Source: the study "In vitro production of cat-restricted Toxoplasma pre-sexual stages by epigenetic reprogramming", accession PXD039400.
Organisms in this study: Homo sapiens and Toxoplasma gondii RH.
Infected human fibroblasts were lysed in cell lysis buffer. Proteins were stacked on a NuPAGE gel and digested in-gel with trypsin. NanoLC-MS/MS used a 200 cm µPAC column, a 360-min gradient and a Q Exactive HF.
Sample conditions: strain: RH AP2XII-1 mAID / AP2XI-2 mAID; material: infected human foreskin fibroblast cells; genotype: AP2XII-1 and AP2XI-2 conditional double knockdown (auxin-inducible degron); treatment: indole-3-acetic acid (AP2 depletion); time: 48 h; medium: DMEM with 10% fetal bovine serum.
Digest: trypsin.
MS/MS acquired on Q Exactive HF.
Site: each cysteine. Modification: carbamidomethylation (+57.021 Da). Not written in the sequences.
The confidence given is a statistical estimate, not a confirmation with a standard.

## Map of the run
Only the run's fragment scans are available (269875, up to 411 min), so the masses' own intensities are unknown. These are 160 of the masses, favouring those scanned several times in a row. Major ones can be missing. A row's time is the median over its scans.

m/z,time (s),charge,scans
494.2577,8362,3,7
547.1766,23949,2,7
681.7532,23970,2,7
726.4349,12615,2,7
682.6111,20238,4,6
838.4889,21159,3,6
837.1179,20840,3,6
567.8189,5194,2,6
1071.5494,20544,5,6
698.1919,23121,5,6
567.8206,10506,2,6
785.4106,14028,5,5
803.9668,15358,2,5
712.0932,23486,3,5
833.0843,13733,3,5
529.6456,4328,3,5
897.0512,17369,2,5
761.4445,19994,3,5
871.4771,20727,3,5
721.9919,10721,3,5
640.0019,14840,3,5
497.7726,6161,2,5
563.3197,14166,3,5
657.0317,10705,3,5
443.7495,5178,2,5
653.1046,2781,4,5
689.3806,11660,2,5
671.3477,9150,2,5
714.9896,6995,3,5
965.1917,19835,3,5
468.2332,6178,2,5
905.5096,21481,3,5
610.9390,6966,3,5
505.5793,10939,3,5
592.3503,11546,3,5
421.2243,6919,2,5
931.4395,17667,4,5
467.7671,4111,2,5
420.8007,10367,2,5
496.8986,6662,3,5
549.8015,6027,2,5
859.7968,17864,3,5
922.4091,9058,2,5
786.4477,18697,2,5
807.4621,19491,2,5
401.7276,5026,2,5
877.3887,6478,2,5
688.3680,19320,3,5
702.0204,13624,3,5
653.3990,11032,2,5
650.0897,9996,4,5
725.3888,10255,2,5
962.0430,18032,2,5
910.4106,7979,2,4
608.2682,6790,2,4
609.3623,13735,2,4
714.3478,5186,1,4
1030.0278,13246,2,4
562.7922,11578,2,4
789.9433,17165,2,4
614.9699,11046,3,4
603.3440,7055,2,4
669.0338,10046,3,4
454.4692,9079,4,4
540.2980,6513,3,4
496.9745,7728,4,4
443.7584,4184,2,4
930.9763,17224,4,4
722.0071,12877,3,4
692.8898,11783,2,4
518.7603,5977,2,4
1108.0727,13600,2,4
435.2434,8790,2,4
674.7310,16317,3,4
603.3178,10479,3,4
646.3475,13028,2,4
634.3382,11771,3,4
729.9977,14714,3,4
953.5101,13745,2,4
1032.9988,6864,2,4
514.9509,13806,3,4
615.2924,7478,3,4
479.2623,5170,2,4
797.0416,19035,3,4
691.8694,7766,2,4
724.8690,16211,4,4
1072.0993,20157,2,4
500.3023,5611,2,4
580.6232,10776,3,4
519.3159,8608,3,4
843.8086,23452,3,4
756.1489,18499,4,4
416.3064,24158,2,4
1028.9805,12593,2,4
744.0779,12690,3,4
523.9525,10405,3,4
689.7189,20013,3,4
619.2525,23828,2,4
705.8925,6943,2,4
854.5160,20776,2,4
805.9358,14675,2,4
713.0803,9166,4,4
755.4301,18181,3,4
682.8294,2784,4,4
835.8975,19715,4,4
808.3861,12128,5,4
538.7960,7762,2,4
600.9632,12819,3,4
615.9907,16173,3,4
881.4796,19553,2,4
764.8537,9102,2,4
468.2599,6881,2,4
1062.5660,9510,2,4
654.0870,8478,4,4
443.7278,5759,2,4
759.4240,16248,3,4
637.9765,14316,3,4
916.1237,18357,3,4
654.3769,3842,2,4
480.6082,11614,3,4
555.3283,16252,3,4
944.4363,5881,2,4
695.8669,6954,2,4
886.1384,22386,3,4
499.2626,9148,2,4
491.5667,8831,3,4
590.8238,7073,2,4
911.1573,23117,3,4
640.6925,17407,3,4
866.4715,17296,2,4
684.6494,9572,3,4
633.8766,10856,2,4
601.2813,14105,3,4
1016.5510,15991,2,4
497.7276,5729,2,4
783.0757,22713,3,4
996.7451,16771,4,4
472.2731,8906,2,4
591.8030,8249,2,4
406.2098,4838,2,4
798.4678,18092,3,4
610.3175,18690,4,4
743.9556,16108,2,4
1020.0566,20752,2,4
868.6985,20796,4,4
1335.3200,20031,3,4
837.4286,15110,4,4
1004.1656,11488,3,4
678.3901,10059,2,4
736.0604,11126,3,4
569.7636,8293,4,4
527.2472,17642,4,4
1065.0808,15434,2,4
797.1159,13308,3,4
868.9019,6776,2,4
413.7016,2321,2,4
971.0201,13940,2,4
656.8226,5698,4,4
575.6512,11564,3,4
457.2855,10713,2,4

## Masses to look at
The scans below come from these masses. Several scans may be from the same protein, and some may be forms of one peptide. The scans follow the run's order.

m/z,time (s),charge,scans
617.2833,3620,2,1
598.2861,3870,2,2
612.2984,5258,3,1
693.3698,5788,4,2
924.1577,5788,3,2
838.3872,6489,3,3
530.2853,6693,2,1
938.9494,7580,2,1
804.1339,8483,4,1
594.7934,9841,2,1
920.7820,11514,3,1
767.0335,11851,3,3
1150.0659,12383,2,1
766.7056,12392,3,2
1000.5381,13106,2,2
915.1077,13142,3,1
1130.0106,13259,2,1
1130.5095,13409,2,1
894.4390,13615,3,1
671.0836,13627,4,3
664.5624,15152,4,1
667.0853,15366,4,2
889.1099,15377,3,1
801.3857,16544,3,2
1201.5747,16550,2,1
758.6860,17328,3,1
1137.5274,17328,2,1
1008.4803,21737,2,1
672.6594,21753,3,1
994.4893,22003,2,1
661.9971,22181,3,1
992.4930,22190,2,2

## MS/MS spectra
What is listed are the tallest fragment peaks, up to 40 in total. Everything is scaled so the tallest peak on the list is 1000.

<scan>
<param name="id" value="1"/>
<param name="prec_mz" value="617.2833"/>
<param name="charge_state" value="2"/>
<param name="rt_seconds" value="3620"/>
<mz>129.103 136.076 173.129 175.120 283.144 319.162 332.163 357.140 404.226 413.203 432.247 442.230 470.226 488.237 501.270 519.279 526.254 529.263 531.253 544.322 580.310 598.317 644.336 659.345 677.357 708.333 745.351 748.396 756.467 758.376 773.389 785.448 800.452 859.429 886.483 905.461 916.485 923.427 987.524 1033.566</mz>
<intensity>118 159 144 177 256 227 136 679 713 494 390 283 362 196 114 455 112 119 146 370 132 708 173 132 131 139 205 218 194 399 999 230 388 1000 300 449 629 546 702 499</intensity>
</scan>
Candidate: YFTNLM[Oxidation]DASR, probability 90%
From: phosphoglucomutase (alpha-D-glucose-1,6-bisphosphate-dependent) (BN1205_033350, A0A0F7USE7, Toxoplasma gondii)
What each peak is:
- 859.429: y8-CH4SO
- 923.427: y8
- 758.376: y7-CH4SO
- 283.144: a2
- 175.120: y1
- 644.336: y6-CH4SO
- 136.076: Imm-Y
- 531.253: y5-CH4SO
- 708.333: y6

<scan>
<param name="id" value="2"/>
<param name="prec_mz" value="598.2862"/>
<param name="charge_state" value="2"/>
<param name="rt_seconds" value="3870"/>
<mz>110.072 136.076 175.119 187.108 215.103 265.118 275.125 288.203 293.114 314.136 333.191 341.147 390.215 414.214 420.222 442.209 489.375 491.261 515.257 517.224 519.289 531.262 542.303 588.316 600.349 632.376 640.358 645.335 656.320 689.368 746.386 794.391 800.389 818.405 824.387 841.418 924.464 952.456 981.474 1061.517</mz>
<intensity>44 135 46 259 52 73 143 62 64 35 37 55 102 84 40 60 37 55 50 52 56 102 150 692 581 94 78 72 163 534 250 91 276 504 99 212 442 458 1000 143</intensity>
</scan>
Candidate: DVYETPTGWK, probability 99%
From: phosphoglucomutase (alpha-D-glucose-1,6-bisphosphate-dependent) (BN1205_033350, A0A0F7USE7, Toxoplasma gondii)
What each peak is:
- 981.474: y8
- 588.316: y5
- 689.368: y6
- 818.405: y7
- 800.389: y7-H2O
- 187.108: a2
- 136.076: Imm-Y
- 390.215: y3
- 265.118: internal YE-CO
- 293.114: internal YE
- 442.209: internal PTGW
- 491.261: y4
- 215.103: b2
- 333.191: y2

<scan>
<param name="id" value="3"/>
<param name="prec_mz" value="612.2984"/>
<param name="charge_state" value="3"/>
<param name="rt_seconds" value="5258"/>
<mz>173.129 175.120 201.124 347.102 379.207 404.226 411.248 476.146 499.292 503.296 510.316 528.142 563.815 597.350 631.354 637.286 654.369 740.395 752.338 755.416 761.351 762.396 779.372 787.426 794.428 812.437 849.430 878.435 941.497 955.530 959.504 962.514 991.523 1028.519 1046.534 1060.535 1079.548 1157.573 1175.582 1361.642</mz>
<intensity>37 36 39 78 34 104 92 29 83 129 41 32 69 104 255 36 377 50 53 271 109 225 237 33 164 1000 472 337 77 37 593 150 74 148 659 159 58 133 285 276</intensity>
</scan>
Candidate: ISICGEESFGTGSVHVR, probability 99%
From: phosphoglucomutase (alpha-D-glucose-1,6-bisphosphate-dependent) (BN1205_033350, A0A0F7USE7, Toxoplasma gondii)
What each peak is:
- 812.437: y8
- 1046.534: y10
- 959.504: y9
- 654.369: y6
- 1175.582: y11
- 1361.642: y13
- 755.416: y7
- 794.428: y8-H2O
- 1028.519: y10-H2O
- 1157.573: y11-H2O
- 761.351: y14²⁺
- 597.350: y5
- 411.248: y3
- 347.102: internal CGE
- 941.497: y9-H2O
- 752.338: y14-H2O²⁺
- 510.316: y4
- 201.124: b2
- 173.129: a2
- 175.120: y1
- 476.146: internal CGEE

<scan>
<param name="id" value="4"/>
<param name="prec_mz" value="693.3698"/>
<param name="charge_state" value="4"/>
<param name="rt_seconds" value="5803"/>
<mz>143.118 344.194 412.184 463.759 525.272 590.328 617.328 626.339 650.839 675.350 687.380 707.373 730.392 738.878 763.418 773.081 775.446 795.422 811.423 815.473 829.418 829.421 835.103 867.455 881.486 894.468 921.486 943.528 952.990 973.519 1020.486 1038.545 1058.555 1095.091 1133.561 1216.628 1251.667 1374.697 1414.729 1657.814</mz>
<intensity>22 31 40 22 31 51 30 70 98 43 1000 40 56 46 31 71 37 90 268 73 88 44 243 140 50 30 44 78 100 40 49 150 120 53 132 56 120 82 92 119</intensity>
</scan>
Candidate: GLPADQILSRPTTAYQDQKPGTSGLR, probability 90%
From: phosphoglucomutase (alpha-D-glucose-1,6-bisphosphate-dependent) (BN1205_033350, A0A0F7USE7, Toxoplasma gondii)
What each peak is:
- 687.380: y7
- 811.423: y22³⁺
- 835.103: y23³⁺
- 1038.545: y19²⁺
- 867.455: y24³⁺
- 1058.555: y10
- 650.839: y24⁴⁺
- 943.528: y9
- 815.473: y8
- 773.081: y21³⁺
- 730.392: y20³⁺
- 1216.628: y22²⁺
- 1095.091: y20²⁺
- 590.328: y6
- 675.350: y12²⁺
- 412.184: internal PADQ
- 344.194: y7²⁺
- 143.118: a2
- 463.759: y9-NH3²⁺

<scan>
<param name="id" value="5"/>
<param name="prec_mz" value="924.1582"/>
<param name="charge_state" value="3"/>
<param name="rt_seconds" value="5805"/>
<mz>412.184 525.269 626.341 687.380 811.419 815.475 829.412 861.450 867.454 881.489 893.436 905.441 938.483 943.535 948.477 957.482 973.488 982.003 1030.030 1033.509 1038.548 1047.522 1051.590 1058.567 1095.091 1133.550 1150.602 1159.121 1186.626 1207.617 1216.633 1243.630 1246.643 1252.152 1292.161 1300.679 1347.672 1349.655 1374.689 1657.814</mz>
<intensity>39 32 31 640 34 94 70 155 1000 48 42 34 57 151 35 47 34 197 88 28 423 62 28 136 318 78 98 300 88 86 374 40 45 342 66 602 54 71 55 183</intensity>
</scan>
The same neutral mass as scan 4, at another charge and at about the same time. The peaks in common include that scan's y7, y8, y9, y10, y19²⁺, y20²⁺, y22²⁺ and y24³⁺.
Candidate: GLPADQILSRPTTAYQDQKPGTSGLR, probability 99%
From: phosphoglucomutase (alpha-D-glucose-1,6-bisphosphate-dependent) (BN1205_033350, A0A0F7USE7, Toxoplasma gondii)
What each peak is:
- 867.454: y24³⁺
- 687.380: y7
- 1300.679: y24²⁺
- 1038.548: y19²⁺
- 1216.633: y22²⁺
- 1252.152: y23²⁺
- 1095.091: y20²⁺
- 1159.121: y21²⁺
- 982.003: y18²⁺
- 943.535: y9
- 1058.567: y10
- 1150.602: y21-NH3²⁺
- 815.475: y8
- 1030.030: y19-NH3²⁺
- 1186.626: y11
- 1207.617: y22-H2O²⁺
- 1292.161: y24-NH3²⁺
- 938.483: y17²⁺
- 1243.630: y23-NH3²⁺
- 412.184: internal PADQ
- 973.488: y18-NH3²⁺
- 525.269: internal PADQI
- 1051.590: b10

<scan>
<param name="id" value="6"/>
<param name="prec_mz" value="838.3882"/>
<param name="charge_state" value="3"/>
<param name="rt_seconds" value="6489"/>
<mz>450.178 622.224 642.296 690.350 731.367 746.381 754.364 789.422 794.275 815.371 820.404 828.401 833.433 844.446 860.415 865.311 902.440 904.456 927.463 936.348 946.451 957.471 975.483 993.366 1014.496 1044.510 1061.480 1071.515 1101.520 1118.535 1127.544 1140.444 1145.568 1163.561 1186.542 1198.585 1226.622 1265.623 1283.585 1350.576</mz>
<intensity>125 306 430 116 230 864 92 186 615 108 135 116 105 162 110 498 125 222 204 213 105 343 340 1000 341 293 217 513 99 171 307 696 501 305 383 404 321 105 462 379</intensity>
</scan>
Candidate: VLHPDQVDASTPLFGAAGDGDCDR, probability 99%
From: phosphoglucomutase (alpha-D-glucose-1,6-bisphosphate-dependent) (BN1205_033350, A0A0F7USE7, Toxoplasma gondii)
What each peak is:
- 993.366: y10
- 1140.444: y11
- 794.275: y7
- 1145.568: b11-H2O
- 865.311: y8
- 1350.576: y13
- 957.471: b9-H2O
- 975.483: b9
- 622.224: y5
- 1163.561: b11
- 1044.510: b10-H2O
- 904.456: b8
- 936.348: y9
- 789.422: b7
- 450.178: y3
- 690.350: b6
- 946.451: b19²⁺

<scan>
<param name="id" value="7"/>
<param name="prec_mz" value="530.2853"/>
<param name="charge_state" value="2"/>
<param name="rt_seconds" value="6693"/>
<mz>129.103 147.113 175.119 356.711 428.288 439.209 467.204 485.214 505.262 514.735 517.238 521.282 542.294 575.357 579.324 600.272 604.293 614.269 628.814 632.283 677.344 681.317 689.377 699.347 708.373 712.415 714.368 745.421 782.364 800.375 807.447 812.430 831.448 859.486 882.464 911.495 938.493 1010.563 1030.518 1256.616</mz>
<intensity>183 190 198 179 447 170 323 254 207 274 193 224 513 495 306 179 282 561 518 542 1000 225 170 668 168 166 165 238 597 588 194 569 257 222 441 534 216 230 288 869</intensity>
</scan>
Candidate: EAFHFPAIK, probability 99%
From: phosphoglucomutase (alpha-D-glucose-1,6-bisphosphate-dependent) (BN1205_033350, A0A0F7USE7, Toxoplasma gondii)
What each peak is:
- 782.364: b7-H2O
- 800.375: b7
- 614.269: b5-H2O
- 632.283: b5
- 575.357: y5
- 428.288: y4
- 467.204: b4-H2O
- 604.293: a5
- 485.214: b4
- 521.282: precursor-H2O²⁺
- 859.486: y7
- 147.113: y1
- 129.103: y1-H2O
- 356.711: y6²⁺
- 712.415: y6

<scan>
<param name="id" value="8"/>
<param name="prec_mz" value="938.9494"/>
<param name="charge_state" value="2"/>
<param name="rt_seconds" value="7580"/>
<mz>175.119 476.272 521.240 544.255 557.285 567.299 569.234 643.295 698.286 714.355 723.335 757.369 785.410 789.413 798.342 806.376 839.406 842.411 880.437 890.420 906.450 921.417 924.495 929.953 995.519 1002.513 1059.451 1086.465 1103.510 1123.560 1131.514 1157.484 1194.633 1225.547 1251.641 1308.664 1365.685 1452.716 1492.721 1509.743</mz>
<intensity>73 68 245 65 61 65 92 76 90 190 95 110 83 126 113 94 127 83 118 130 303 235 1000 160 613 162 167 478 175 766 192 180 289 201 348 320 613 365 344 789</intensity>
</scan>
Candidate: DSASAHEM[Oxidation]LQALEELSK with an M+2 precursor, probability 65%; something else, probability 35%
From: phosphoglucomutase (alpha-D-glucose-1,6-bisphosphate-dependent) (BN1205_033350, A0A0F7USE7, Toxoplasma gondii), if the peptide is right
What each peak is:
- 1086.465: b10
- 1157.484: b11
- 880.437: y16²⁺
- 569.234: b6
- 698.286: b7
- 476.272: y4

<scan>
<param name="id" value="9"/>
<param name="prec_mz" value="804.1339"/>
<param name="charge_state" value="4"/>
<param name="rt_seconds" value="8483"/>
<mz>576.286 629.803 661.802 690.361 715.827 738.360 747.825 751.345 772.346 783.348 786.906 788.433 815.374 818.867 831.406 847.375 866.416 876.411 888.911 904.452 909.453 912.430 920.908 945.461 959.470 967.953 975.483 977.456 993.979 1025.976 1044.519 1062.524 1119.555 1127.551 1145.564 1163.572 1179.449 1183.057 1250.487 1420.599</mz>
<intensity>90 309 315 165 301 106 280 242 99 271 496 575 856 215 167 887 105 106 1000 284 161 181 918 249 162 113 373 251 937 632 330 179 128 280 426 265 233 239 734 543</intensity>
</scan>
Relative to scan 6, the neutral mass is about 700.36 Da heavier. Shared peaks include that scan's b6, b8, b9 and b11.
Candidate: VLHPDQVDASTPLFGAAGDGDCDRNM[Oxidation]ILGR, probability 90%
From: phosphoglucomutase (alpha-D-glucose-1,6-bisphosphate-dependent) (BN1205_033350, A0A0F7USE7, Toxoplasma gondii)
What each peak is:
- 888.911: y17-CH4SO²⁺
- 993.979: y19-CH4SO²⁺
- 920.908: y17²⁺
- 847.375: y16²⁺
- 815.374: y16-CH4SO²⁺
- 1025.976: y19²⁺
- 1420.599: y12-NH3
- 1145.564: b11-H2O
- 975.483: b9
- 1044.519: b10-H2O
- 661.802: y11²⁺
- 629.803: y11-CH4SO²⁺
- 715.827: y13-CH4SO²⁺
- 904.452: b8
- 747.825: y13²⁺
- 783.348: y14²⁺
- 1163.572: b11
- 977.456: y18²⁺
- 751.345: y14-CH4SO²⁺
- 818.867: y15²⁺
- 1062.524: b10
- 690.361: b6

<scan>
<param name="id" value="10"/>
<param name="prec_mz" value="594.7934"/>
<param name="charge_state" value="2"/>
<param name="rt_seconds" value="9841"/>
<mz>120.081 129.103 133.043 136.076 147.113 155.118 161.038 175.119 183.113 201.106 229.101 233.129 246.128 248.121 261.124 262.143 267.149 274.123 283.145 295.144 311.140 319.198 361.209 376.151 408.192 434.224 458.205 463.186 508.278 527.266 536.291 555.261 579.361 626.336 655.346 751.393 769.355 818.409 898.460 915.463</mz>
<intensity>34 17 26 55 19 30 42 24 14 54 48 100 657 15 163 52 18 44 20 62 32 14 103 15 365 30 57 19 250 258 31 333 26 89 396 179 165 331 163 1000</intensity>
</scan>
Candidate: CIPYFFVDK, probability 99%
From: phosphoglucomutase (alpha-D-glucose-1,6-bisphosphate-dependent) (BN1205_033350, A0A0F7USE7, Toxoplasma gondii)
What each peak is:
- 915.463: y7
- 246.128: a2
- 655.346: y5
- 408.192: internal PYF
- 555.261: internal PYFF
- 818.409: y6
- 508.278: y4
- 769.355: internal PYFFVD
- 261.124: internal PY
- 361.209: y3
- 233.129: internal PY-CO
- 295.144: internal FF
- 458.205: internal YFF
- 136.076: Imm-Y
- 262.143: y2
- 274.123: b2
- 120.081: Imm-F
- 311.140: internal YF
- 133.043: a1
- 283.145: internal YF-CO
- 147.113: y1
- 267.149: internal FF-CO
- 129.103: y1-H2O

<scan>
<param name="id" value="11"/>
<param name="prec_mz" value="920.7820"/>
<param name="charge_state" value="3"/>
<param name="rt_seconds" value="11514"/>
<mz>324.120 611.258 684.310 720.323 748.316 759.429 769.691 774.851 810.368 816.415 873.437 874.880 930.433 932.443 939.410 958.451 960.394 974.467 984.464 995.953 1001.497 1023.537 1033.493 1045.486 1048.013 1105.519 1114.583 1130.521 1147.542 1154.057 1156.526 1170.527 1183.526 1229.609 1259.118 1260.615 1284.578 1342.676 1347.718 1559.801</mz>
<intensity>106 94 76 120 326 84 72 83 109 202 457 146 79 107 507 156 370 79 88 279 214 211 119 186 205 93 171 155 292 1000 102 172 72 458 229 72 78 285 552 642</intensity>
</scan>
Candidate: QDPLPDFGGHHPDPNLTYAEELVAK, probability 90%
From: phosphoglucomutase (alpha-D-glucose-1,6-bisphosphate-dependent) (BN1205_033350, A0A0F7USE7, Toxoplasma gondii)
What each peak is:
- 1154.057: y21²⁺
- 1559.801: y14
- 1347.718: y12
- 1259.118: y23²⁺
- 1023.537: y9
- 1048.013: y19²⁺
- 324.120: b3-NH3
- 611.258: internal PDFGGH
- 1105.519: y20²⁺
- 759.429: y7
- 974.467: y18²⁺
- 1183.526: b11-H2O

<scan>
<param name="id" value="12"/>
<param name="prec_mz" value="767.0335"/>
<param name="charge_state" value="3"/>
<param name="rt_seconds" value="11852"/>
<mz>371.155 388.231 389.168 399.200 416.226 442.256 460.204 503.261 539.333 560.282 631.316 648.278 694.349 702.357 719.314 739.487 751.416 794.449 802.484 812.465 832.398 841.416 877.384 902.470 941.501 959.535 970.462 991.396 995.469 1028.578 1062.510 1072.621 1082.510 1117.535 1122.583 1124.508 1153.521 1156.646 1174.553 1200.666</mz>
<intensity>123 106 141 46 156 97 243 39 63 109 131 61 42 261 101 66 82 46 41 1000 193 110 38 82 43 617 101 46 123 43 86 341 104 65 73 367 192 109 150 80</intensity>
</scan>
Candidate: FFSHEAIYEICSIAAGN[Deamidated]GVGR, probability 98%
From: phosphoglucomutase (alpha-D-glucose-1,6-bisphosphate-dependent) (BN1205_033350, A0A0F7USE7, Toxoplasma gondii)
What each peak is:
- 1124.508: b9
- 702.357: y8
- 832.398: b7
- 631.316: y7
- 995.469: b8
- 560.282: y6
- 388.231: y4
- 719.314: b6
- 1062.510: y11
- 902.470: y10
- 648.278: b5
- 503.261: y5

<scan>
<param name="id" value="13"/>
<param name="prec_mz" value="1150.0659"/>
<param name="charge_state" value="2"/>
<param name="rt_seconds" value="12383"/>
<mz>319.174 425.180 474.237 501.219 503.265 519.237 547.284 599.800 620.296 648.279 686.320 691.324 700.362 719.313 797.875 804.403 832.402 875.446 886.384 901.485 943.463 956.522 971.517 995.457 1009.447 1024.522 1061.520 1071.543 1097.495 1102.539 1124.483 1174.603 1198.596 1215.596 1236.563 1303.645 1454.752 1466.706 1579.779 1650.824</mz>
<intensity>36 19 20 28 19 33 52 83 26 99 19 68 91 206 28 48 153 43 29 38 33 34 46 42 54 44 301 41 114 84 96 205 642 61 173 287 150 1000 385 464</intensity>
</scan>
Candidate: FFSHEAIYEICSIAAGNGVGR with an M+1 precursor, probability 90%
From: phosphoglucomutase (alpha-D-glucose-1,6-bisphosphate-dependent) (BN1205_033350, A0A0F7USE7, Toxoplasma gondii)
What each peak is:
- 1466.706: y14
- 1650.824: y16
- 1579.779: y15
- 1061.520: y11
- 1303.645: y13
- 719.313: b6
- 1174.603: y12
- 832.402: b7
- 648.279: b5
- 691.324: a6
- 804.403: a7
- 995.457: b8
- 901.485: y10
- 519.237: b4
- 501.219: b4-H2O
- 474.237: internal ICSI
- 425.180: internal SHEA

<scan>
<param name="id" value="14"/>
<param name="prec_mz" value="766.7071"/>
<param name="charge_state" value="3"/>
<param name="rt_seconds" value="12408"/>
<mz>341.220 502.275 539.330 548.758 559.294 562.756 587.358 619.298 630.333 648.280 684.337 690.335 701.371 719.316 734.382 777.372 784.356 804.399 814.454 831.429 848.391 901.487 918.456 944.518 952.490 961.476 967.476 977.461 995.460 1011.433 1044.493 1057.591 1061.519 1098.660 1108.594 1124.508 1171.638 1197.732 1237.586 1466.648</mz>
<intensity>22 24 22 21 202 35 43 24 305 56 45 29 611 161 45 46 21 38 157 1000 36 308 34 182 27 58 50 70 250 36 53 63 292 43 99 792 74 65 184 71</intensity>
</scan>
Compared with scan 12, this peptide measures about 0.98 Da lighter. Shared peaks include that scan's b5, b6, b8 and b9. Moved by the same mass: scan 12's y5 to 502.275, y6 to 559.294, y7 to 630.333, y8 to 701.371, y10 to 901.487.
Candidate: FFSHEAIYEICSIAAGNGVGR, probability 99%
From: phosphoglucomutase (alpha-D-glucose-1,6-bisphosphate-dependent) (BN1205_033350, A0A0F7USE7, Toxoplasma gondii)
What each peak is:
- 1124.508: b9
- 701.371: y8
- 901.487: y10
- 630.333: y7
- 1061.519: y11
- 995.460: b8
- 559.294: y6
- 1237.586: b10
- 719.316: b6
- 814.454: y9
- 1466.648: b12-H2O
- 977.461: b8-H2O
- 648.280: b5
- 1044.493: y11-NH3
- 684.337: y8-NH3
- 562.756: b9²⁺
- 502.275: y5
- 619.298: b10²⁺

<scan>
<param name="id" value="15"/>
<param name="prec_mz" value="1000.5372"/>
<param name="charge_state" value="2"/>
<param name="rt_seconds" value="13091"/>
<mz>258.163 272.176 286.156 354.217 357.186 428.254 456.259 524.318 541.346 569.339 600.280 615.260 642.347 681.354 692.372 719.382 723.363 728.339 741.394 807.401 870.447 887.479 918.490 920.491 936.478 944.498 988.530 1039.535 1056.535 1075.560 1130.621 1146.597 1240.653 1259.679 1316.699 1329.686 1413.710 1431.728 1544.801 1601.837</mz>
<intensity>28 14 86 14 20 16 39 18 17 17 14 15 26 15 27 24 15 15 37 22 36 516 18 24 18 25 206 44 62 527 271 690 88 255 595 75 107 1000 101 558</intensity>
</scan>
Candidate: VWIGLN[Deamidated]GLASTPACSAIIR, probability 99%
From: phosphoglucomutase (alpha-D-glucose-1,6-bisphosphate-dependent) (BN1205_033350, A0A0F7USE7, Toxoplasma gondii)
What each peak is:
- 1431.728: y14
- 1146.597: y11
- 1316.699: y13
- 1601.837: y16
- 1075.560: y10
- 887.479: y8
- 1259.679: y12
- 988.530: y9
- 1413.710: y14-H2O
- 1544.801: y15
- 286.156: b2
- 456.259: b4
- 741.394: b7
- 870.447: y8-NH3
- 258.163: a2
- 719.382: y6
- 569.339: b5
- 541.346: y5-H2O
- 600.280: internal PACSAI

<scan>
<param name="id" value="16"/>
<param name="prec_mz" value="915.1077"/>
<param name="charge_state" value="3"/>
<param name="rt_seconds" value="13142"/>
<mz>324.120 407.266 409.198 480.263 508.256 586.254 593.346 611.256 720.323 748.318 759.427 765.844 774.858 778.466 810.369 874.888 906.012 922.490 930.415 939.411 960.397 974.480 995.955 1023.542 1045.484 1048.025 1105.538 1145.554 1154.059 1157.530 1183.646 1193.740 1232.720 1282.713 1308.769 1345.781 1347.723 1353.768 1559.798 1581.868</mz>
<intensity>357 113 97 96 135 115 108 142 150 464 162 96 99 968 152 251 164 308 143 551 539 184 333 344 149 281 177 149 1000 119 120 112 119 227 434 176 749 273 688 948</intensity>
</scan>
Relative to scan 11, the neutral mass is about 17.02 Da lighter. Shared peaks include that scan's y7, y9, y12, y14, y18²⁺, y19²⁺, y20²⁺ and y21²⁺.
Candidate: [Gln->pyro-Glu]-QDPLPDFGGHHPDPNLTYAEELVAK, probability 90%
From: phosphoglucomutase (alpha-D-glucose-1,6-bisphosphate-dependent) (BN1205_033350, A0A0F7USE7, Toxoplasma gondii)
What each peak is:
- 1154.059: y21²⁺
- 1347.723: y12
- 1559.798: y14
- 324.120: b3
- 1023.542: y9
- 922.490: y8
- 1048.025: y19²⁺
- 974.480: y18²⁺
- 1105.538: y20²⁺
- 759.427: y7
- 1145.554: y21-NH3²⁺
- 611.256: internal PDFGGH

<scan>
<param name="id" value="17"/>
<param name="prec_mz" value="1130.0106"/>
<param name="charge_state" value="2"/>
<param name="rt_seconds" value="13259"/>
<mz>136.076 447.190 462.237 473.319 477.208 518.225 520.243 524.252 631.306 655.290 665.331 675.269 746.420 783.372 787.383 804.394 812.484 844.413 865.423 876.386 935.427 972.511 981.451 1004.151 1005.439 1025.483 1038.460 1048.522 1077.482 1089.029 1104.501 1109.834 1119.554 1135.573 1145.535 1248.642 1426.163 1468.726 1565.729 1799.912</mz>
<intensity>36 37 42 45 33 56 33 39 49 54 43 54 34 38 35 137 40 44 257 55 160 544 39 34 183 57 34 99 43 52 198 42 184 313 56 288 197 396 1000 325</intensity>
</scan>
Candidate: YDTANGAPGYEALMNEVWEK with an M+1 precursor, probability 85%; something else, probability 15%
From: phosphoglucomutase (alpha-D-glucose-1,6-bisphosphate-dependent) (BN1205_033350, A0A0F7USE7, Toxoplasma gondii)
What each peak is:
- 1565.729: y13
- 1119.554: y9
- 935.427: y7
- 804.394: y6
- 1048.522: y8
- 518.225: internal PGYEA
- 675.269: b7-H2O
- 631.306: internal PGYEAL
- 462.237: y3
- 981.451: y18-H2O²⁺
- 783.372: y13²⁺
- 447.190: internal PGYE
- 136.076: Imm-Y

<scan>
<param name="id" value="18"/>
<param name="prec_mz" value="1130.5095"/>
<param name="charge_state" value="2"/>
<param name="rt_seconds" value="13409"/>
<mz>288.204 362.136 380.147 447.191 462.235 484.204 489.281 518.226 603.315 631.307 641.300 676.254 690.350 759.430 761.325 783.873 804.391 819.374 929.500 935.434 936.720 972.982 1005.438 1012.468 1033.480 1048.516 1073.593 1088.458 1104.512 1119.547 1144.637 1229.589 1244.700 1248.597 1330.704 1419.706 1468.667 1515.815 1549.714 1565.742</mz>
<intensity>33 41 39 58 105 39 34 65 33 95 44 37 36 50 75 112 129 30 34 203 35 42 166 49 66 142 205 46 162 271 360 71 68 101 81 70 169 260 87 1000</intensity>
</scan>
Candidate: YDTAN[Deamidated]GAPGYEALMNEVWEK with an M+1 precursor, probability 65%; YDTANGAPGYEALMNEVWEK with an M+2 precursor, probability 25%
From: phosphoglucomutase (alpha-D-glucose-1,6-bisphosphate-dependent) (BN1205_033350, A0A0F7USE7, Toxoplasma gondii)
What each peak is (first sequence):
- 1565.742: y13
- 1119.547: y9
- 935.434: y7
- 1468.667: y12
- 1048.516: y8
- 804.391: y6
- 462.235: y3
- 1248.597: y10
- 631.307: internal PGYEAL
- 518.226: internal PGYEA
- 447.191: internal PGYE
- 362.136: b3-H2O
- 380.147: b3
- 676.254: b7-H2O
- 690.350: y5

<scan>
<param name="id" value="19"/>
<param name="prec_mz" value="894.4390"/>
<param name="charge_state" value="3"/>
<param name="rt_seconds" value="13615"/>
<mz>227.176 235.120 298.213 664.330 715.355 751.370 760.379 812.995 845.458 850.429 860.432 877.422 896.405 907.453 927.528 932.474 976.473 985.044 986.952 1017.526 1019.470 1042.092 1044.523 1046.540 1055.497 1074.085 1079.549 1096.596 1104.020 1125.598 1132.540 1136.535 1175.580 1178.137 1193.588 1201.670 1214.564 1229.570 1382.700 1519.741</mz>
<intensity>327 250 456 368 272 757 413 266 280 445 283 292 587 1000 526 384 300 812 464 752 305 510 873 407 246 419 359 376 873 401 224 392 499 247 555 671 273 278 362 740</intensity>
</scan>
Candidate: LLALPHFSFVYDSM[Oxidation]HGVSGPYAEK, probability 90%
From: phosphoglucomutase (alpha-D-glucose-1,6-bisphosphate-dependent) (BN1205_033350, A0A0F7USE7, Toxoplasma gondii)
What each peak is:
- 907.453: y9
- 1044.523: y10
- 751.370: y7
- 298.213: b3
- 850.429: y8
- 664.330: y6
- 227.176: b2
- 715.355: internal PHFSFV

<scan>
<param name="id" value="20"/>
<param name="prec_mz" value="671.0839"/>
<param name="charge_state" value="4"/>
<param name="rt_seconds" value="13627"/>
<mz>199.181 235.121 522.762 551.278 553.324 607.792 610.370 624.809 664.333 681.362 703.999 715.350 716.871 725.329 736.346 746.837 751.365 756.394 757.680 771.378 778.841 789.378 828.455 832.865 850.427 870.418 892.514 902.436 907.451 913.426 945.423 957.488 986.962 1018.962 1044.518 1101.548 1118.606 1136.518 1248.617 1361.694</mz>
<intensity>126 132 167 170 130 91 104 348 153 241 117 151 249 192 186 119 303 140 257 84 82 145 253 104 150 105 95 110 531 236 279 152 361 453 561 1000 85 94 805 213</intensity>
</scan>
Same neutral mass as scan 19, in a different charge state and at about the same time. Shared peaks include scan 19's y6, y7, y8, y9 and y10.
Candidate: LLALPHFSFVYDSM[Oxidation]HGVSGPYAEK, probability 90%
From: phosphoglucomutase (alpha-D-glucose-1,6-bisphosphate-dependent) (BN1205_033350, A0A0F7USE7, Toxoplasma gondii)
What each peak is:
- 1044.518: y10
- 907.451: y9
- 1018.962: y18²⁺
- 986.962: y18-CH4SO²⁺
- 751.365: y7
- 945.423: y17²⁺
- 757.680: y20³⁺
- 913.426: y17-CH4SO²⁺
- 725.329: y19³⁺
- 522.762: y10²⁺
- 664.333: y6
- 850.427: y8
- 199.181: a2
- 746.837: y14-CH4SO²⁺
- 778.841: y14²⁺
Probable co-eluting peptide: YADQVALFGSEFQHALGR/3 at m/z 670.34, with y5 553.324, y7 828.455, y8 957.488, y10 1101.548, y11 1248.617, y12 1361.694

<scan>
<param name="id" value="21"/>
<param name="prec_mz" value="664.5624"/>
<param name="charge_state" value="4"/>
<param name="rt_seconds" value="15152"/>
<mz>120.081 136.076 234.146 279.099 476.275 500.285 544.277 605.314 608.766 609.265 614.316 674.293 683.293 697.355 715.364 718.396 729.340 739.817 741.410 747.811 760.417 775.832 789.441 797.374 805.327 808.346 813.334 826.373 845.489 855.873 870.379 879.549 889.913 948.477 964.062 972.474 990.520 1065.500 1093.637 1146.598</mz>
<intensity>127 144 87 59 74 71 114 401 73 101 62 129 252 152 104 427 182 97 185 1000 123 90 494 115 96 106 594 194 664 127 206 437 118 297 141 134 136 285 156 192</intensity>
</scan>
Candidate: YDFENKDSASAHEMLQALEELSK, probability 90%
From: phosphoglucomutase (alpha-D-glucose-1,6-bisphosphate-dependent) (BN1205_033350, A0A0F7USE7, Toxoplasma gondii)
What each peak is:
- 747.811: b13²⁺
- 813.334: b14²⁺
- 789.441: y7
- 718.396: y6
- 605.314: y5
- 683.293: b12²⁺
- 136.076: Imm-Y
- 674.293: b12-H2O²⁺
- 120.081: Imm-F
- 234.146: y2
- 476.275: y4
- 279.099: b2

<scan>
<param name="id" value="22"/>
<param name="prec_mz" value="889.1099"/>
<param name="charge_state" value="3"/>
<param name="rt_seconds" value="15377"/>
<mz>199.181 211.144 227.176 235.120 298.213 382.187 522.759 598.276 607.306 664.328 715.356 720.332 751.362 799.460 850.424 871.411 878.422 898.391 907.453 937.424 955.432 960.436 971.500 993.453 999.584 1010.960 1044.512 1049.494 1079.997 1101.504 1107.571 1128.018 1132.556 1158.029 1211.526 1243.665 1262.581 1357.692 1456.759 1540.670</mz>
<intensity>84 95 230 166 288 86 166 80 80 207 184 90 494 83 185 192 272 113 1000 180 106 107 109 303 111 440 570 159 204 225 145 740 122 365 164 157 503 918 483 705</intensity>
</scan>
Relative to scan 19, this peptide measures about 15.99 Da lighter. Recurring here: that scan's b2, b3, y6, y7, y8, y9 and y10.
Candidate: LLALPHFSFVYDSMHGVSGPYAEK, probability 99%
From: phosphoglucomutase (alpha-D-glucose-1,6-bisphosphate-dependent) (BN1205_033350, A0A0F7USE7, Toxoplasma gondii)
What each peak is:
- 907.453: y9
- 1128.018: y20²⁺
- 1540.670: y14
- 1044.512: y10
- 1262.581: y12
- 751.362: y7
- 1010.960: y18²⁺
- 298.213: b3
- 227.176: b2
- 664.328: y6
- 850.424: y8
- 715.356: internal PHFSFV
- 937.424: y17²⁺
- 235.120: internal PH
- 522.759: y10²⁺
- 211.144: internal LP
- 382.187: internal PHF
- 199.181: a2
- 607.306: y5

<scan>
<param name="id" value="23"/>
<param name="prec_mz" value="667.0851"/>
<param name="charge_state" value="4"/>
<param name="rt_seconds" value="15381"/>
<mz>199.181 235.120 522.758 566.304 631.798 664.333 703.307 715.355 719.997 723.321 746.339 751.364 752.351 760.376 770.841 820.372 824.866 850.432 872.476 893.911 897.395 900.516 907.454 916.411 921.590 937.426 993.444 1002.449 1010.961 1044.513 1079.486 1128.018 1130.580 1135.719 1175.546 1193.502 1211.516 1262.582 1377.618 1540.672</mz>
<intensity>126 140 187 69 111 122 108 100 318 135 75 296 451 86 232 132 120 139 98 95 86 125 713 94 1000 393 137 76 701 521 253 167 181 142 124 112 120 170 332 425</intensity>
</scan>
The same neutral mass as scan 22, in a different charge state and at about the same time. The peaks in common include scan 22's y9, y10, y10²⁺, y12, y14, y17²⁺, y18²⁺ and y20²⁺.
Candidate: LLALPHFSFVYDSMHGVSGPYAEK, probability 99%
From: phosphoglucomutase (alpha-D-glucose-1,6-bisphosphate-dependent) (BN1205_033350, A0A0F7USE7, Toxoplasma gondii)
What each peak is:
- 907.454: y9
- 1010.961: y18²⁺
- 1044.513: y10
- 752.351: y20³⁺
- 1540.672: y14
- 937.426: y17²⁺
- 1377.618: y13
- 719.997: y19³⁺
- 751.364: y7
- 1079.486: y19²⁺
- 770.841: y14²⁺
- 522.758: y10²⁺
- 1262.582: y12
- 1128.018: y20²⁺
- 235.120: internal PH
- 850.432: y8
- 820.372: y15²⁺
- 199.181: a2
- 1175.546: y11
- 664.333: y6
- 631.798: y12²⁺
- 715.355: internal PHFSFV
- 893.911: y16²⁺
- 1002.449: y18-NH3²⁺

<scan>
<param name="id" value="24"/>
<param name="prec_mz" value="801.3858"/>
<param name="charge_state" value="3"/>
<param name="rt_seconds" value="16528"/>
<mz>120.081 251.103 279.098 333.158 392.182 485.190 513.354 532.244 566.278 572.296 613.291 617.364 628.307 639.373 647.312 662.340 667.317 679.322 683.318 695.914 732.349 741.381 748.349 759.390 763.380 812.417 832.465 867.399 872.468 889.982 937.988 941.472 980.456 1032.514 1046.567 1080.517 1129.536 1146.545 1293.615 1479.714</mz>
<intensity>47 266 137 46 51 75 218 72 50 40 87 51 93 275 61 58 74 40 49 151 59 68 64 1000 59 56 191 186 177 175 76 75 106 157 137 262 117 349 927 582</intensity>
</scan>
Candidate: DYLANFAQSVFNCLPEEEKK, probability 90%
From: phosphoglucomutase (alpha-D-glucose-1,6-bisphosphate-dependent) (BN1205_033350, A0A0F7USE7, Toxoplasma gondii)
What each peak is:
- 759.390: y6
- 1293.615: y10
- 1479.714: y12
- 1146.545: y9
- 251.103: a2
- 872.468: y7
- 1032.514: y8
- 279.098: b2
- 1129.536: y9-NH3
- 485.190: internal PEEE
- 741.381: y6-H2O
- 647.312: y10²⁺
- 662.340: y5
- 392.182: b3
- 120.081: Imm-F
- 333.158: internal ANF

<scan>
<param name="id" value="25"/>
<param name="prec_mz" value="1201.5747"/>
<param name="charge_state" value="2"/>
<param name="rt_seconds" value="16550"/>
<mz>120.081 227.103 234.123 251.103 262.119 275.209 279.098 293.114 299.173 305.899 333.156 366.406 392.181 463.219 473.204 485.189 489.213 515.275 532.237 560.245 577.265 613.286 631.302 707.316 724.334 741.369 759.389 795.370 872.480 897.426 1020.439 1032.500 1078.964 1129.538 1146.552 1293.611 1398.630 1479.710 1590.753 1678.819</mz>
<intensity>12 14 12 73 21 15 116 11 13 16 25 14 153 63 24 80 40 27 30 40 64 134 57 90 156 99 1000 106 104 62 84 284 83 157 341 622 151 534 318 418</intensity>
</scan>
Same neutral mass as scan 24, at another charge and at about the same time. Shared peaks include that scan's b2, b3, y6, y7, y8, y9, y10 and y12.
Candidate: DYLANFAQSVFNCLPEEEKK, probability 99%
From: phosphoglucomutase (alpha-D-glucose-1,6-bisphosphate-dependent) (BN1205_033350, A0A0F7USE7, Toxoplasma gondii)
What each peak is:
- 759.389: y6
- 1293.611: y10
- 1479.710: y12
- 1678.819: y14
- 1146.552: y9
- 1590.753: y13-NH3
- 1032.500: y8
- 1129.538: y9-NH3
- 724.334: b6
- 392.181: b3
- 613.286: internal PEEEK
- 279.098: b2
- 795.370: b7
- 872.480: y7
- 741.369: y6-H2O
- 707.316: b6-NH3
- 485.189: internal PEEE
- 251.103: a2
- 577.265: b5
- 463.219: b4
- 560.245: b5-NH3
- 515.275: y4-H2O
- 333.156: internal ANF
- 262.119: internal NF
- 275.209: y2
- 227.103: internal PE
- 299.173: internal LAN
- 120.081: Imm-F
- 234.123: internal NF-CO

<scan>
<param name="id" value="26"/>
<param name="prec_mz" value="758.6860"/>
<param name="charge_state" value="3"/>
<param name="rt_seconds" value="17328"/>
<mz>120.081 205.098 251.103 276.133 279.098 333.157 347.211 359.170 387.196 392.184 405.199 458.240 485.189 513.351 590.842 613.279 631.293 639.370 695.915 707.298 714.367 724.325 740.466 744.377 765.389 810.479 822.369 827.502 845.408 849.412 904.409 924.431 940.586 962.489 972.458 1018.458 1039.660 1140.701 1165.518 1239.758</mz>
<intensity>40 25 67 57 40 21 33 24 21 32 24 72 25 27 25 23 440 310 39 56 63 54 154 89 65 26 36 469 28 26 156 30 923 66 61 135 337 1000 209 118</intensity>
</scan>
Against scan 25, the neutral mass is about 128.10 Da lighter. Recurring here: that scan's b2, b3 and b6. Moved by the same mass: scan 25's y6 to 631.293 (y5 here), y7 to 744.377 (y6 here), y8 to 904.409 (y7 here), y9 to 1018.458 (y8 here), y10 to 1165.518 (y9 here).
Candidate: DYLANFAQSVFNCLPEEEK, probability 99%
From: phosphoglucomutase (alpha-D-glucose-1,6-bisphosphate-dependent) (BN1205_033350, A0A0F7USE7, Toxoplasma gondii)
What each peak is:
- 631.293: y5
- 1165.518: y9
- 904.409: y7
- 1018.458: y8
- 744.377: y6
- 251.103: a2
- 707.298: b6-NH3
- 724.325: b6
- 279.098: b2
- 120.081: Imm-F
- 392.184: b3
- 485.189: internal PEEE
- 405.199: y3
- 613.279: y5-H2O
- 333.157: internal ANF

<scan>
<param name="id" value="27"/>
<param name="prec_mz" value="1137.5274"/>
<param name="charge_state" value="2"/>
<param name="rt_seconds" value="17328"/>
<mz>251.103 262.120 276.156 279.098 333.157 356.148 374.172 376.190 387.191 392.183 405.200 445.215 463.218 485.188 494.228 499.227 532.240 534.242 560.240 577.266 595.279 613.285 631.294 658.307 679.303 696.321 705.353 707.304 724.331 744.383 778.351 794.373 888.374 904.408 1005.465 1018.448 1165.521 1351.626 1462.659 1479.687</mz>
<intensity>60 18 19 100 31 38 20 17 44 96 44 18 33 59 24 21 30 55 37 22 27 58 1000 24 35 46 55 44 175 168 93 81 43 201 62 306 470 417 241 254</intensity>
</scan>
Same neutral mass as scan 26, at another charge and at about the same time. Shared peaks include that scan's b3, b6, y3, y5, y6, y7, y8 and y9.
Candidate: DYLANFAQSVFNCLPEEEK, probability 99%
From: phosphoglucomutase (alpha-D-glucose-1,6-bisphosphate-dependent) (BN1205_033350, A0A0F7USE7, Toxoplasma gondii)
What each peak is:
- 631.294: y5
- 1165.521: y9
- 1351.626: y11
- 1018.448: y8
- 1479.687: y12
- 1462.659: y12-NH3
- 904.408: y7
- 724.331: b6
- 744.383: y6
- 279.098: b2
- 392.183: b3
- 778.351: b7-NH3
- 251.103: a2
- 485.188: internal PEEE
- 613.285: y5-H2O
- 534.242: y4
- 387.191: y3-H2O
- 707.304: b6-NH3
- 405.200: y3
- 356.148: internal PEE
- 560.240: b5-NH3
- 463.218: b4
- 333.157: internal ANF
- 577.266: b5
- 374.172: b3-H2O
- 276.156: y2
- 445.215: b4-H2O
- 262.120: internal NF

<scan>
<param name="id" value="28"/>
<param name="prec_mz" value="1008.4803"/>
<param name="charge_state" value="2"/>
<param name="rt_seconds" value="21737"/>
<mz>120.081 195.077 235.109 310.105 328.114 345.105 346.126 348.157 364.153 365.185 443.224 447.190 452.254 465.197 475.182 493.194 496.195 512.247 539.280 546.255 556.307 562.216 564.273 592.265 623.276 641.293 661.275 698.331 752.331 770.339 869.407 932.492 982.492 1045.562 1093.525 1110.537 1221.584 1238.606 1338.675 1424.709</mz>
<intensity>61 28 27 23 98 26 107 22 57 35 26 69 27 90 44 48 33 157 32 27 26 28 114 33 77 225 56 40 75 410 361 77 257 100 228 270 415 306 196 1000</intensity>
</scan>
Candidate: ETDFVSVQQIVEEFW[Dioxidation]K, probability 90%
From: phosphoglucomutase (alpha-D-glucose-1,6-bisphosphate-dependent) (BN1205_033350, A0A0F7USE7, Toxoplasma gondii)
What each peak is:
- 1424.709: y11
- 1221.584: y9-NH3
- 770.339: y5
- 869.407: y6
- 1238.606: y9
- 1110.537: y8
- 982.492: y7
- 1093.525: y8-NH3
- 641.293: y4
- 512.247: y3
- 346.126: b3
- 328.114: b3-H2O
- 465.197: a4
- 623.276: y4-H2O
- 752.331: y5-H2O
- 120.081: Imm-F
- 364.153: internal TDF
- 493.194: b4
- 475.182: b4-H2O
- 365.185: y2
- 592.265: b5
- 443.224: internal SVQQ
- 348.157: y2-NH3

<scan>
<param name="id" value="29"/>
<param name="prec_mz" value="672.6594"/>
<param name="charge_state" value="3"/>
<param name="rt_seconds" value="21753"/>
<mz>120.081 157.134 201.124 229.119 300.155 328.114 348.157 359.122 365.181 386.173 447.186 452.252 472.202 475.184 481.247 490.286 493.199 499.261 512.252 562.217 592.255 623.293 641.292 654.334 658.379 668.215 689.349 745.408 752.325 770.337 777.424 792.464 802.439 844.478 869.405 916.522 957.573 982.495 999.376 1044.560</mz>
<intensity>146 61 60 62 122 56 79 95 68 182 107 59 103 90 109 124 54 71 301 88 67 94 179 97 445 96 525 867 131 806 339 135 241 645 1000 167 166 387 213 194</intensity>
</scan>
The same neutral mass as scan 28, in a different charge state and at about the same time. Shared peaks include that scan's b4, b5, y2, y3, y4, y5, y6 and y7.
Candidate: ETDFVSVQQIVEEFW[Dioxidation]K, probability 90%
From: phosphoglucomutase (alpha-D-glucose-1,6-bisphosphate-dependent) (BN1205_033350, A0A0F7USE7, Toxoplasma gondii)
What each peak is:
- 869.405: y6
- 770.337: y5
- 982.495: y7
- 512.252: y3
- 641.292: y4
- 120.081: Imm-F
- 752.325: y5-H2O
- 623.293: y4-H2O
- 475.184: b4-H2O
- 348.157: y2-NH3
- 365.181: y2
- 592.255: b5
- 328.114: b3-H2O
- 493.199: b4

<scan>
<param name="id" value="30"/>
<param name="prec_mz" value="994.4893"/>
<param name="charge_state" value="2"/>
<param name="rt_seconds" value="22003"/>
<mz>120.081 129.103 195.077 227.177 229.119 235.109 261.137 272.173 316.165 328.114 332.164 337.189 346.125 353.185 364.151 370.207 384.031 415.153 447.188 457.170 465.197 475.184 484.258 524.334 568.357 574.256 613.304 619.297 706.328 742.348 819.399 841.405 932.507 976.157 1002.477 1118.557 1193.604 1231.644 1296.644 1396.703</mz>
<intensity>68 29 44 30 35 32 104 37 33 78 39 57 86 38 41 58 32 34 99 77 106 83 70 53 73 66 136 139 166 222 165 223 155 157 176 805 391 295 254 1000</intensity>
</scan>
Candidate: ETDFVSVQQIVEEFW[Trp->Kynurenin]K, probability 40%; something else, probability 60%
From: phosphoglucomutase (alpha-D-glucose-1,6-bisphosphate-dependent) (BN1205_033350, A0A0F7USE7, Toxoplasma gondii), if the peptide is right
What each peak is:
- 1396.703: y11
- 1193.604: y9-NH3
- 841.405: y6
- 742.348: y5
- 613.304: y4
- 346.125: b3
- 475.184: b4-H2O
- 328.114: b3-H2O
- 484.258: y3
- 120.081: Imm-F
- 574.256: b5-H2O
- 337.189: y2
- 364.151: internal TDF
- 229.119: internal VE
- 129.103: y1-H2O

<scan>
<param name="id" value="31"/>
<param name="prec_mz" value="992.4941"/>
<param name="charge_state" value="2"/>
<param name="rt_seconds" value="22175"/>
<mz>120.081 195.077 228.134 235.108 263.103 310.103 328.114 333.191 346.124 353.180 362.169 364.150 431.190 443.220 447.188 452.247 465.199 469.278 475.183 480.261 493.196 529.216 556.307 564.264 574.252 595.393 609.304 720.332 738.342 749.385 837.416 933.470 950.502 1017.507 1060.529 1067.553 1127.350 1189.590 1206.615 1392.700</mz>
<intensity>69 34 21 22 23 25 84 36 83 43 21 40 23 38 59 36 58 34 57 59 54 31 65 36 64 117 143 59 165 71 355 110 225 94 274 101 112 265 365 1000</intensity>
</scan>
Relative to scan 28, the neutral mass is about 31.97 Da lighter. Recurring here: scan 28's b3 and b4. Shifted by that mass: that scan's y6 to 837.416, y7 to 950.502, y9 to 1206.615.
Candidate: ETDFVSVQQIVEEFWK, probability 99%
From: phosphoglucomutase (alpha-D-glucose-1,6-bisphosphate-dependent) (BN1205_033350, A0A0F7USE7, Toxoplasma gondii)
What each peak is:
- 1392.700: y11
- 1206.615: y9
- 837.416: y6
- 1189.590: y9-NH3
- 950.502: y7
- 738.342: y5
- 609.304: y4
- 933.470: y7-NH3
- 328.114: b3-H2O
- 346.124: b3
- 120.081: Imm-F
- 574.252: b5-H2O
- 480.261: y3
- 720.332: y5-H2O
- 465.199: a4
- 475.183: b4-H2O
- 493.196: b4
- 364.150: internal TDF
- 333.191: y2
- 469.278: internal VQQI
- 263.103: internal DF
- 235.108: internal DF-CO
- 228.134: internal VQ
- 362.169: internal DFV

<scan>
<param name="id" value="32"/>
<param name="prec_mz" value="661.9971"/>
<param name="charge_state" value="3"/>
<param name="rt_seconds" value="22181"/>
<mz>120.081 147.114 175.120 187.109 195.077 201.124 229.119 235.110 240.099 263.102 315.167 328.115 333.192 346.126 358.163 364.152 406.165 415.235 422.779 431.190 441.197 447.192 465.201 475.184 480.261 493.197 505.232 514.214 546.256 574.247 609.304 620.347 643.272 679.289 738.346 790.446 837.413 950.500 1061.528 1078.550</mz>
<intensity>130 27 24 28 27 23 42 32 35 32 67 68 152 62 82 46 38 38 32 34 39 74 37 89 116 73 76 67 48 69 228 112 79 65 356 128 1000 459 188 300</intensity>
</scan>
The same neutral mass as scan 31, in a different charge state and at about the same time. Recurring here: that scan's b3, b4, y2, y3, y4, y5, y6 and y7.
Candidate: ETDFVSVQQIVEEFWK, probability 99%
From: phosphoglucomutase (alpha-D-glucose-1,6-bisphosphate-dependent) (BN1205_033350, A0A0F7USE7, Toxoplasma gondii)
What each peak is:
- 837.413: y6
- 950.500: y7
- 738.346: y5
- 1078.550: y8
- 609.304: y4
- 1061.528: y8-NH3
- 333.192: y2
- 120.081: Imm-F
- 480.261: y3
- 475.184: b4-H2O
- 358.163: internal VEE
- 505.232: internal VEEF
- 493.197: b4
- 574.247: b5-H2O
- 328.115: b3-H2O
- 315.167: internal SVQ
- 679.289: b6
- 346.126: b3
- 364.152: internal TDF
- 229.119: internal VE
- 465.201: a4
- 263.102: internal DF
- 235.110: internal DF-CO
- 187.109: internal VS
- 147.114: y1
- 201.124: internal VE-CO

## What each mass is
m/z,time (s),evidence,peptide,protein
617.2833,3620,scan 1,YFTNLM[Oxidation]DASR,"phosphoglucomutase (alpha-D-glucose-1,6-bisphosphate-dependent) (A0A0F7USE7)"
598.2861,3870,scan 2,DVYETPTGWK,"phosphoglucomutase (alpha-D-glucose-1,6-bisphosphate-dependent) (A0A0F7USE7)"
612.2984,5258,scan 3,ISICGEESFGTGSVHVR,"phosphoglucomutase (alpha-D-glucose-1,6-bisphosphate-dependent) (A0A0F7USE7)"
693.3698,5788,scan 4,GLPADQILSRPTTAYQDQKPGTSGLR,"phosphoglucomutase (alpha-D-glucose-1,6-bisphosphate-dependent) (A0A0F7USE7)"
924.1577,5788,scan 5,GLPADQILSRPTTAYQDQKPGTSGLR,"phosphoglucomutase (alpha-D-glucose-1,6-bisphosphate-dependent) (A0A0F7USE7)"
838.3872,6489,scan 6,VLHPDQVDASTPLFGAAGDGDCDR,"phosphoglucomutase (alpha-D-glucose-1,6-bisphosphate-dependent) (A0A0F7USE7)"
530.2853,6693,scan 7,EAFHFPAIK,"phosphoglucomutase (alpha-D-glucose-1,6-bisphosphate-dependent) (A0A0F7USE7)"
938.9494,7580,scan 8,DSASAHEM[Oxidation]LQALEELSK with an M+2 precursor (uncertain),"phosphoglucomutase (alpha-D-glucose-1,6-bisphosphate-dependent) (A0A0F7USE7), if the peptide is right"
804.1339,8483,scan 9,VLHPDQVDASTPLFGAAGDGDCDRNM[Oxidation]ILGR,"phosphoglucomutase (alpha-D-glucose-1,6-bisphosphate-dependent) (A0A0F7USE7)"
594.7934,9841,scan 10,CIPYFFVDK,"phosphoglucomutase (alpha-D-glucose-1,6-bisphosphate-dependent) (A0A0F7USE7)"
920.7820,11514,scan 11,QDPLPDFGGHHPDPNLTYAEELVAK,"phosphoglucomutase (alpha-D-glucose-1,6-bisphosphate-dependent) (A0A0F7USE7)"
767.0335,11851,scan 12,FFSHEAIYEICSIAAGN[Deamidated]GVGR,"phosphoglucomutase (alpha-D-glucose-1,6-bisphosphate-dependent) (A0A0F7USE7)"
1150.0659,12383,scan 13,FFSHEAIYEICSIAAGNGVGR with an M+1 precursor,"phosphoglucomutase (alpha-D-glucose-1,6-bisphosphate-dependent) (A0A0F7USE7)"
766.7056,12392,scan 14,FFSHEAIYEICSIAAGNGVGR,"phosphoglucomutase (alpha-D-glucose-1,6-bisphosphate-dependent) (A0A0F7USE7)"
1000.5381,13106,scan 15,VWIGLN[Deamidated]GLASTPACSAIIR,"phosphoglucomutase (alpha-D-glucose-1,6-bisphosphate-dependent) (A0A0F7USE7)"
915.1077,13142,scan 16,[Gln->pyro-Glu]-QDPLPDFGGHHPDPNLTYAEELVAK,"phosphoglucomutase (alpha-D-glucose-1,6-bisphosphate-dependent) (A0A0F7USE7)"
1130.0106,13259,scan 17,YDTANGAPGYEALMNEVWEK with an M+1 precursor,"phosphoglucomutase (alpha-D-glucose-1,6-bisphosphate-dependent) (A0A0F7USE7)"
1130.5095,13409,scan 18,YDTAN[Deamidated]GAPGYEALMNEVWEK with an M+1 precursor (uncertain),"phosphoglucomutase (alpha-D-glucose-1,6-bisphosphate-dependent) (A0A0F7USE7)"
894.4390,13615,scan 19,LLALPHFSFVYDSM[Oxidation]HGVSGPYAEK,"phosphoglucomutase (alpha-D-glucose-1,6-bisphosphate-dependent) (A0A0F7USE7)"
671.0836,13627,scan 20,LLALPHFSFVYDSM[Oxidation]HGVSGPYAEK,"phosphoglucomutase (alpha-D-glucose-1,6-bisphosphate-dependent) (A0A0F7USE7)"
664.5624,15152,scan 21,YDFENKDSASAHEMLQALEELSK,"phosphoglucomutase (alpha-D-glucose-1,6-bisphosphate-dependent) (A0A0F7USE7)"
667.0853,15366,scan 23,LLALPHFSFVYDSMHGVSGPYAEK,"phosphoglucomutase (alpha-D-glucose-1,6-bisphosphate-dependent) (A0A0F7USE7)"
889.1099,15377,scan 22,LLALPHFSFVYDSMHGVSGPYAEK,"phosphoglucomutase (alpha-D-glucose-1,6-bisphosphate-dependent) (A0A0F7USE7)"
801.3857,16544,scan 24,DYLANFAQSVFNCLPEEEKK,"phosphoglucomutase (alpha-D-glucose-1,6-bisphosphate-dependent) (A0A0F7USE7)"
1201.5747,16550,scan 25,DYLANFAQSVFNCLPEEEKK,"phosphoglucomutase (alpha-D-glucose-1,6-bisphosphate-dependent) (A0A0F7USE7)"
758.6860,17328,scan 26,DYLANFAQSVFNCLPEEEK,"phosphoglucomutase (alpha-D-glucose-1,6-bisphosphate-dependent) (A0A0F7USE7)"
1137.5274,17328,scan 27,DYLANFAQSVFNCLPEEEK,"phosphoglucomutase (alpha-D-glucose-1,6-bisphosphate-dependent) (A0A0F7USE7)"
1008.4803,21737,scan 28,ETDFVSVQQIVEEFW[Dioxidation]K,"phosphoglucomutase (alpha-D-glucose-1,6-bisphosphate-dependent) (A0A0F7USE7)"
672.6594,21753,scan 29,ETDFVSVQQIVEEFW[Dioxidation]K,"phosphoglucomutase (alpha-D-glucose-1,6-bisphosphate-dependent) (A0A0F7USE7)"
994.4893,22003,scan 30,ETDFVSVQQIVEEFW[Trp->Kynurenin]K (only a guess),"phosphoglucomutase (alpha-D-glucose-1,6-bisphosphate-dependent) (A0A0F7USE7), if the peptide is right"
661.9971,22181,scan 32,ETDFVSVQQIVEEFWK,"phosphoglucomutase (alpha-D-glucose-1,6-bisphosphate-dependent) (A0A0F7USE7)"
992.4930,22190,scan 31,ETDFVSVQQIVEEFWK,"phosphoglucomutase (alpha-D-glucose-1,6-bisphosphate-dependent) (A0A0F7USE7)"

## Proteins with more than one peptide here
- Scans 1, 2, 3, 4, 5, 6, 7, 9, 10, 11, 12, 13, 14, 15, 16, 17, 18, 19, 20, 21, 22, 23, 24, 25, 26, 27, 28, 29, 31 and 32: 17 peptides of phosphoglucomutase (alpha-D-glucose-1,6-bisphosphate-dependent) (BN1205_033350, A0A0F7USE7, Toxoplasma gondii). These scans cover residues 25-50, 60-79, 91-130, 160-179, 226-234, 236-259, 275-299, 302-331, 351-359, 389-425, 472-487 and 497-519 of its 637 residues. Scans 8 and 30 may belong here too.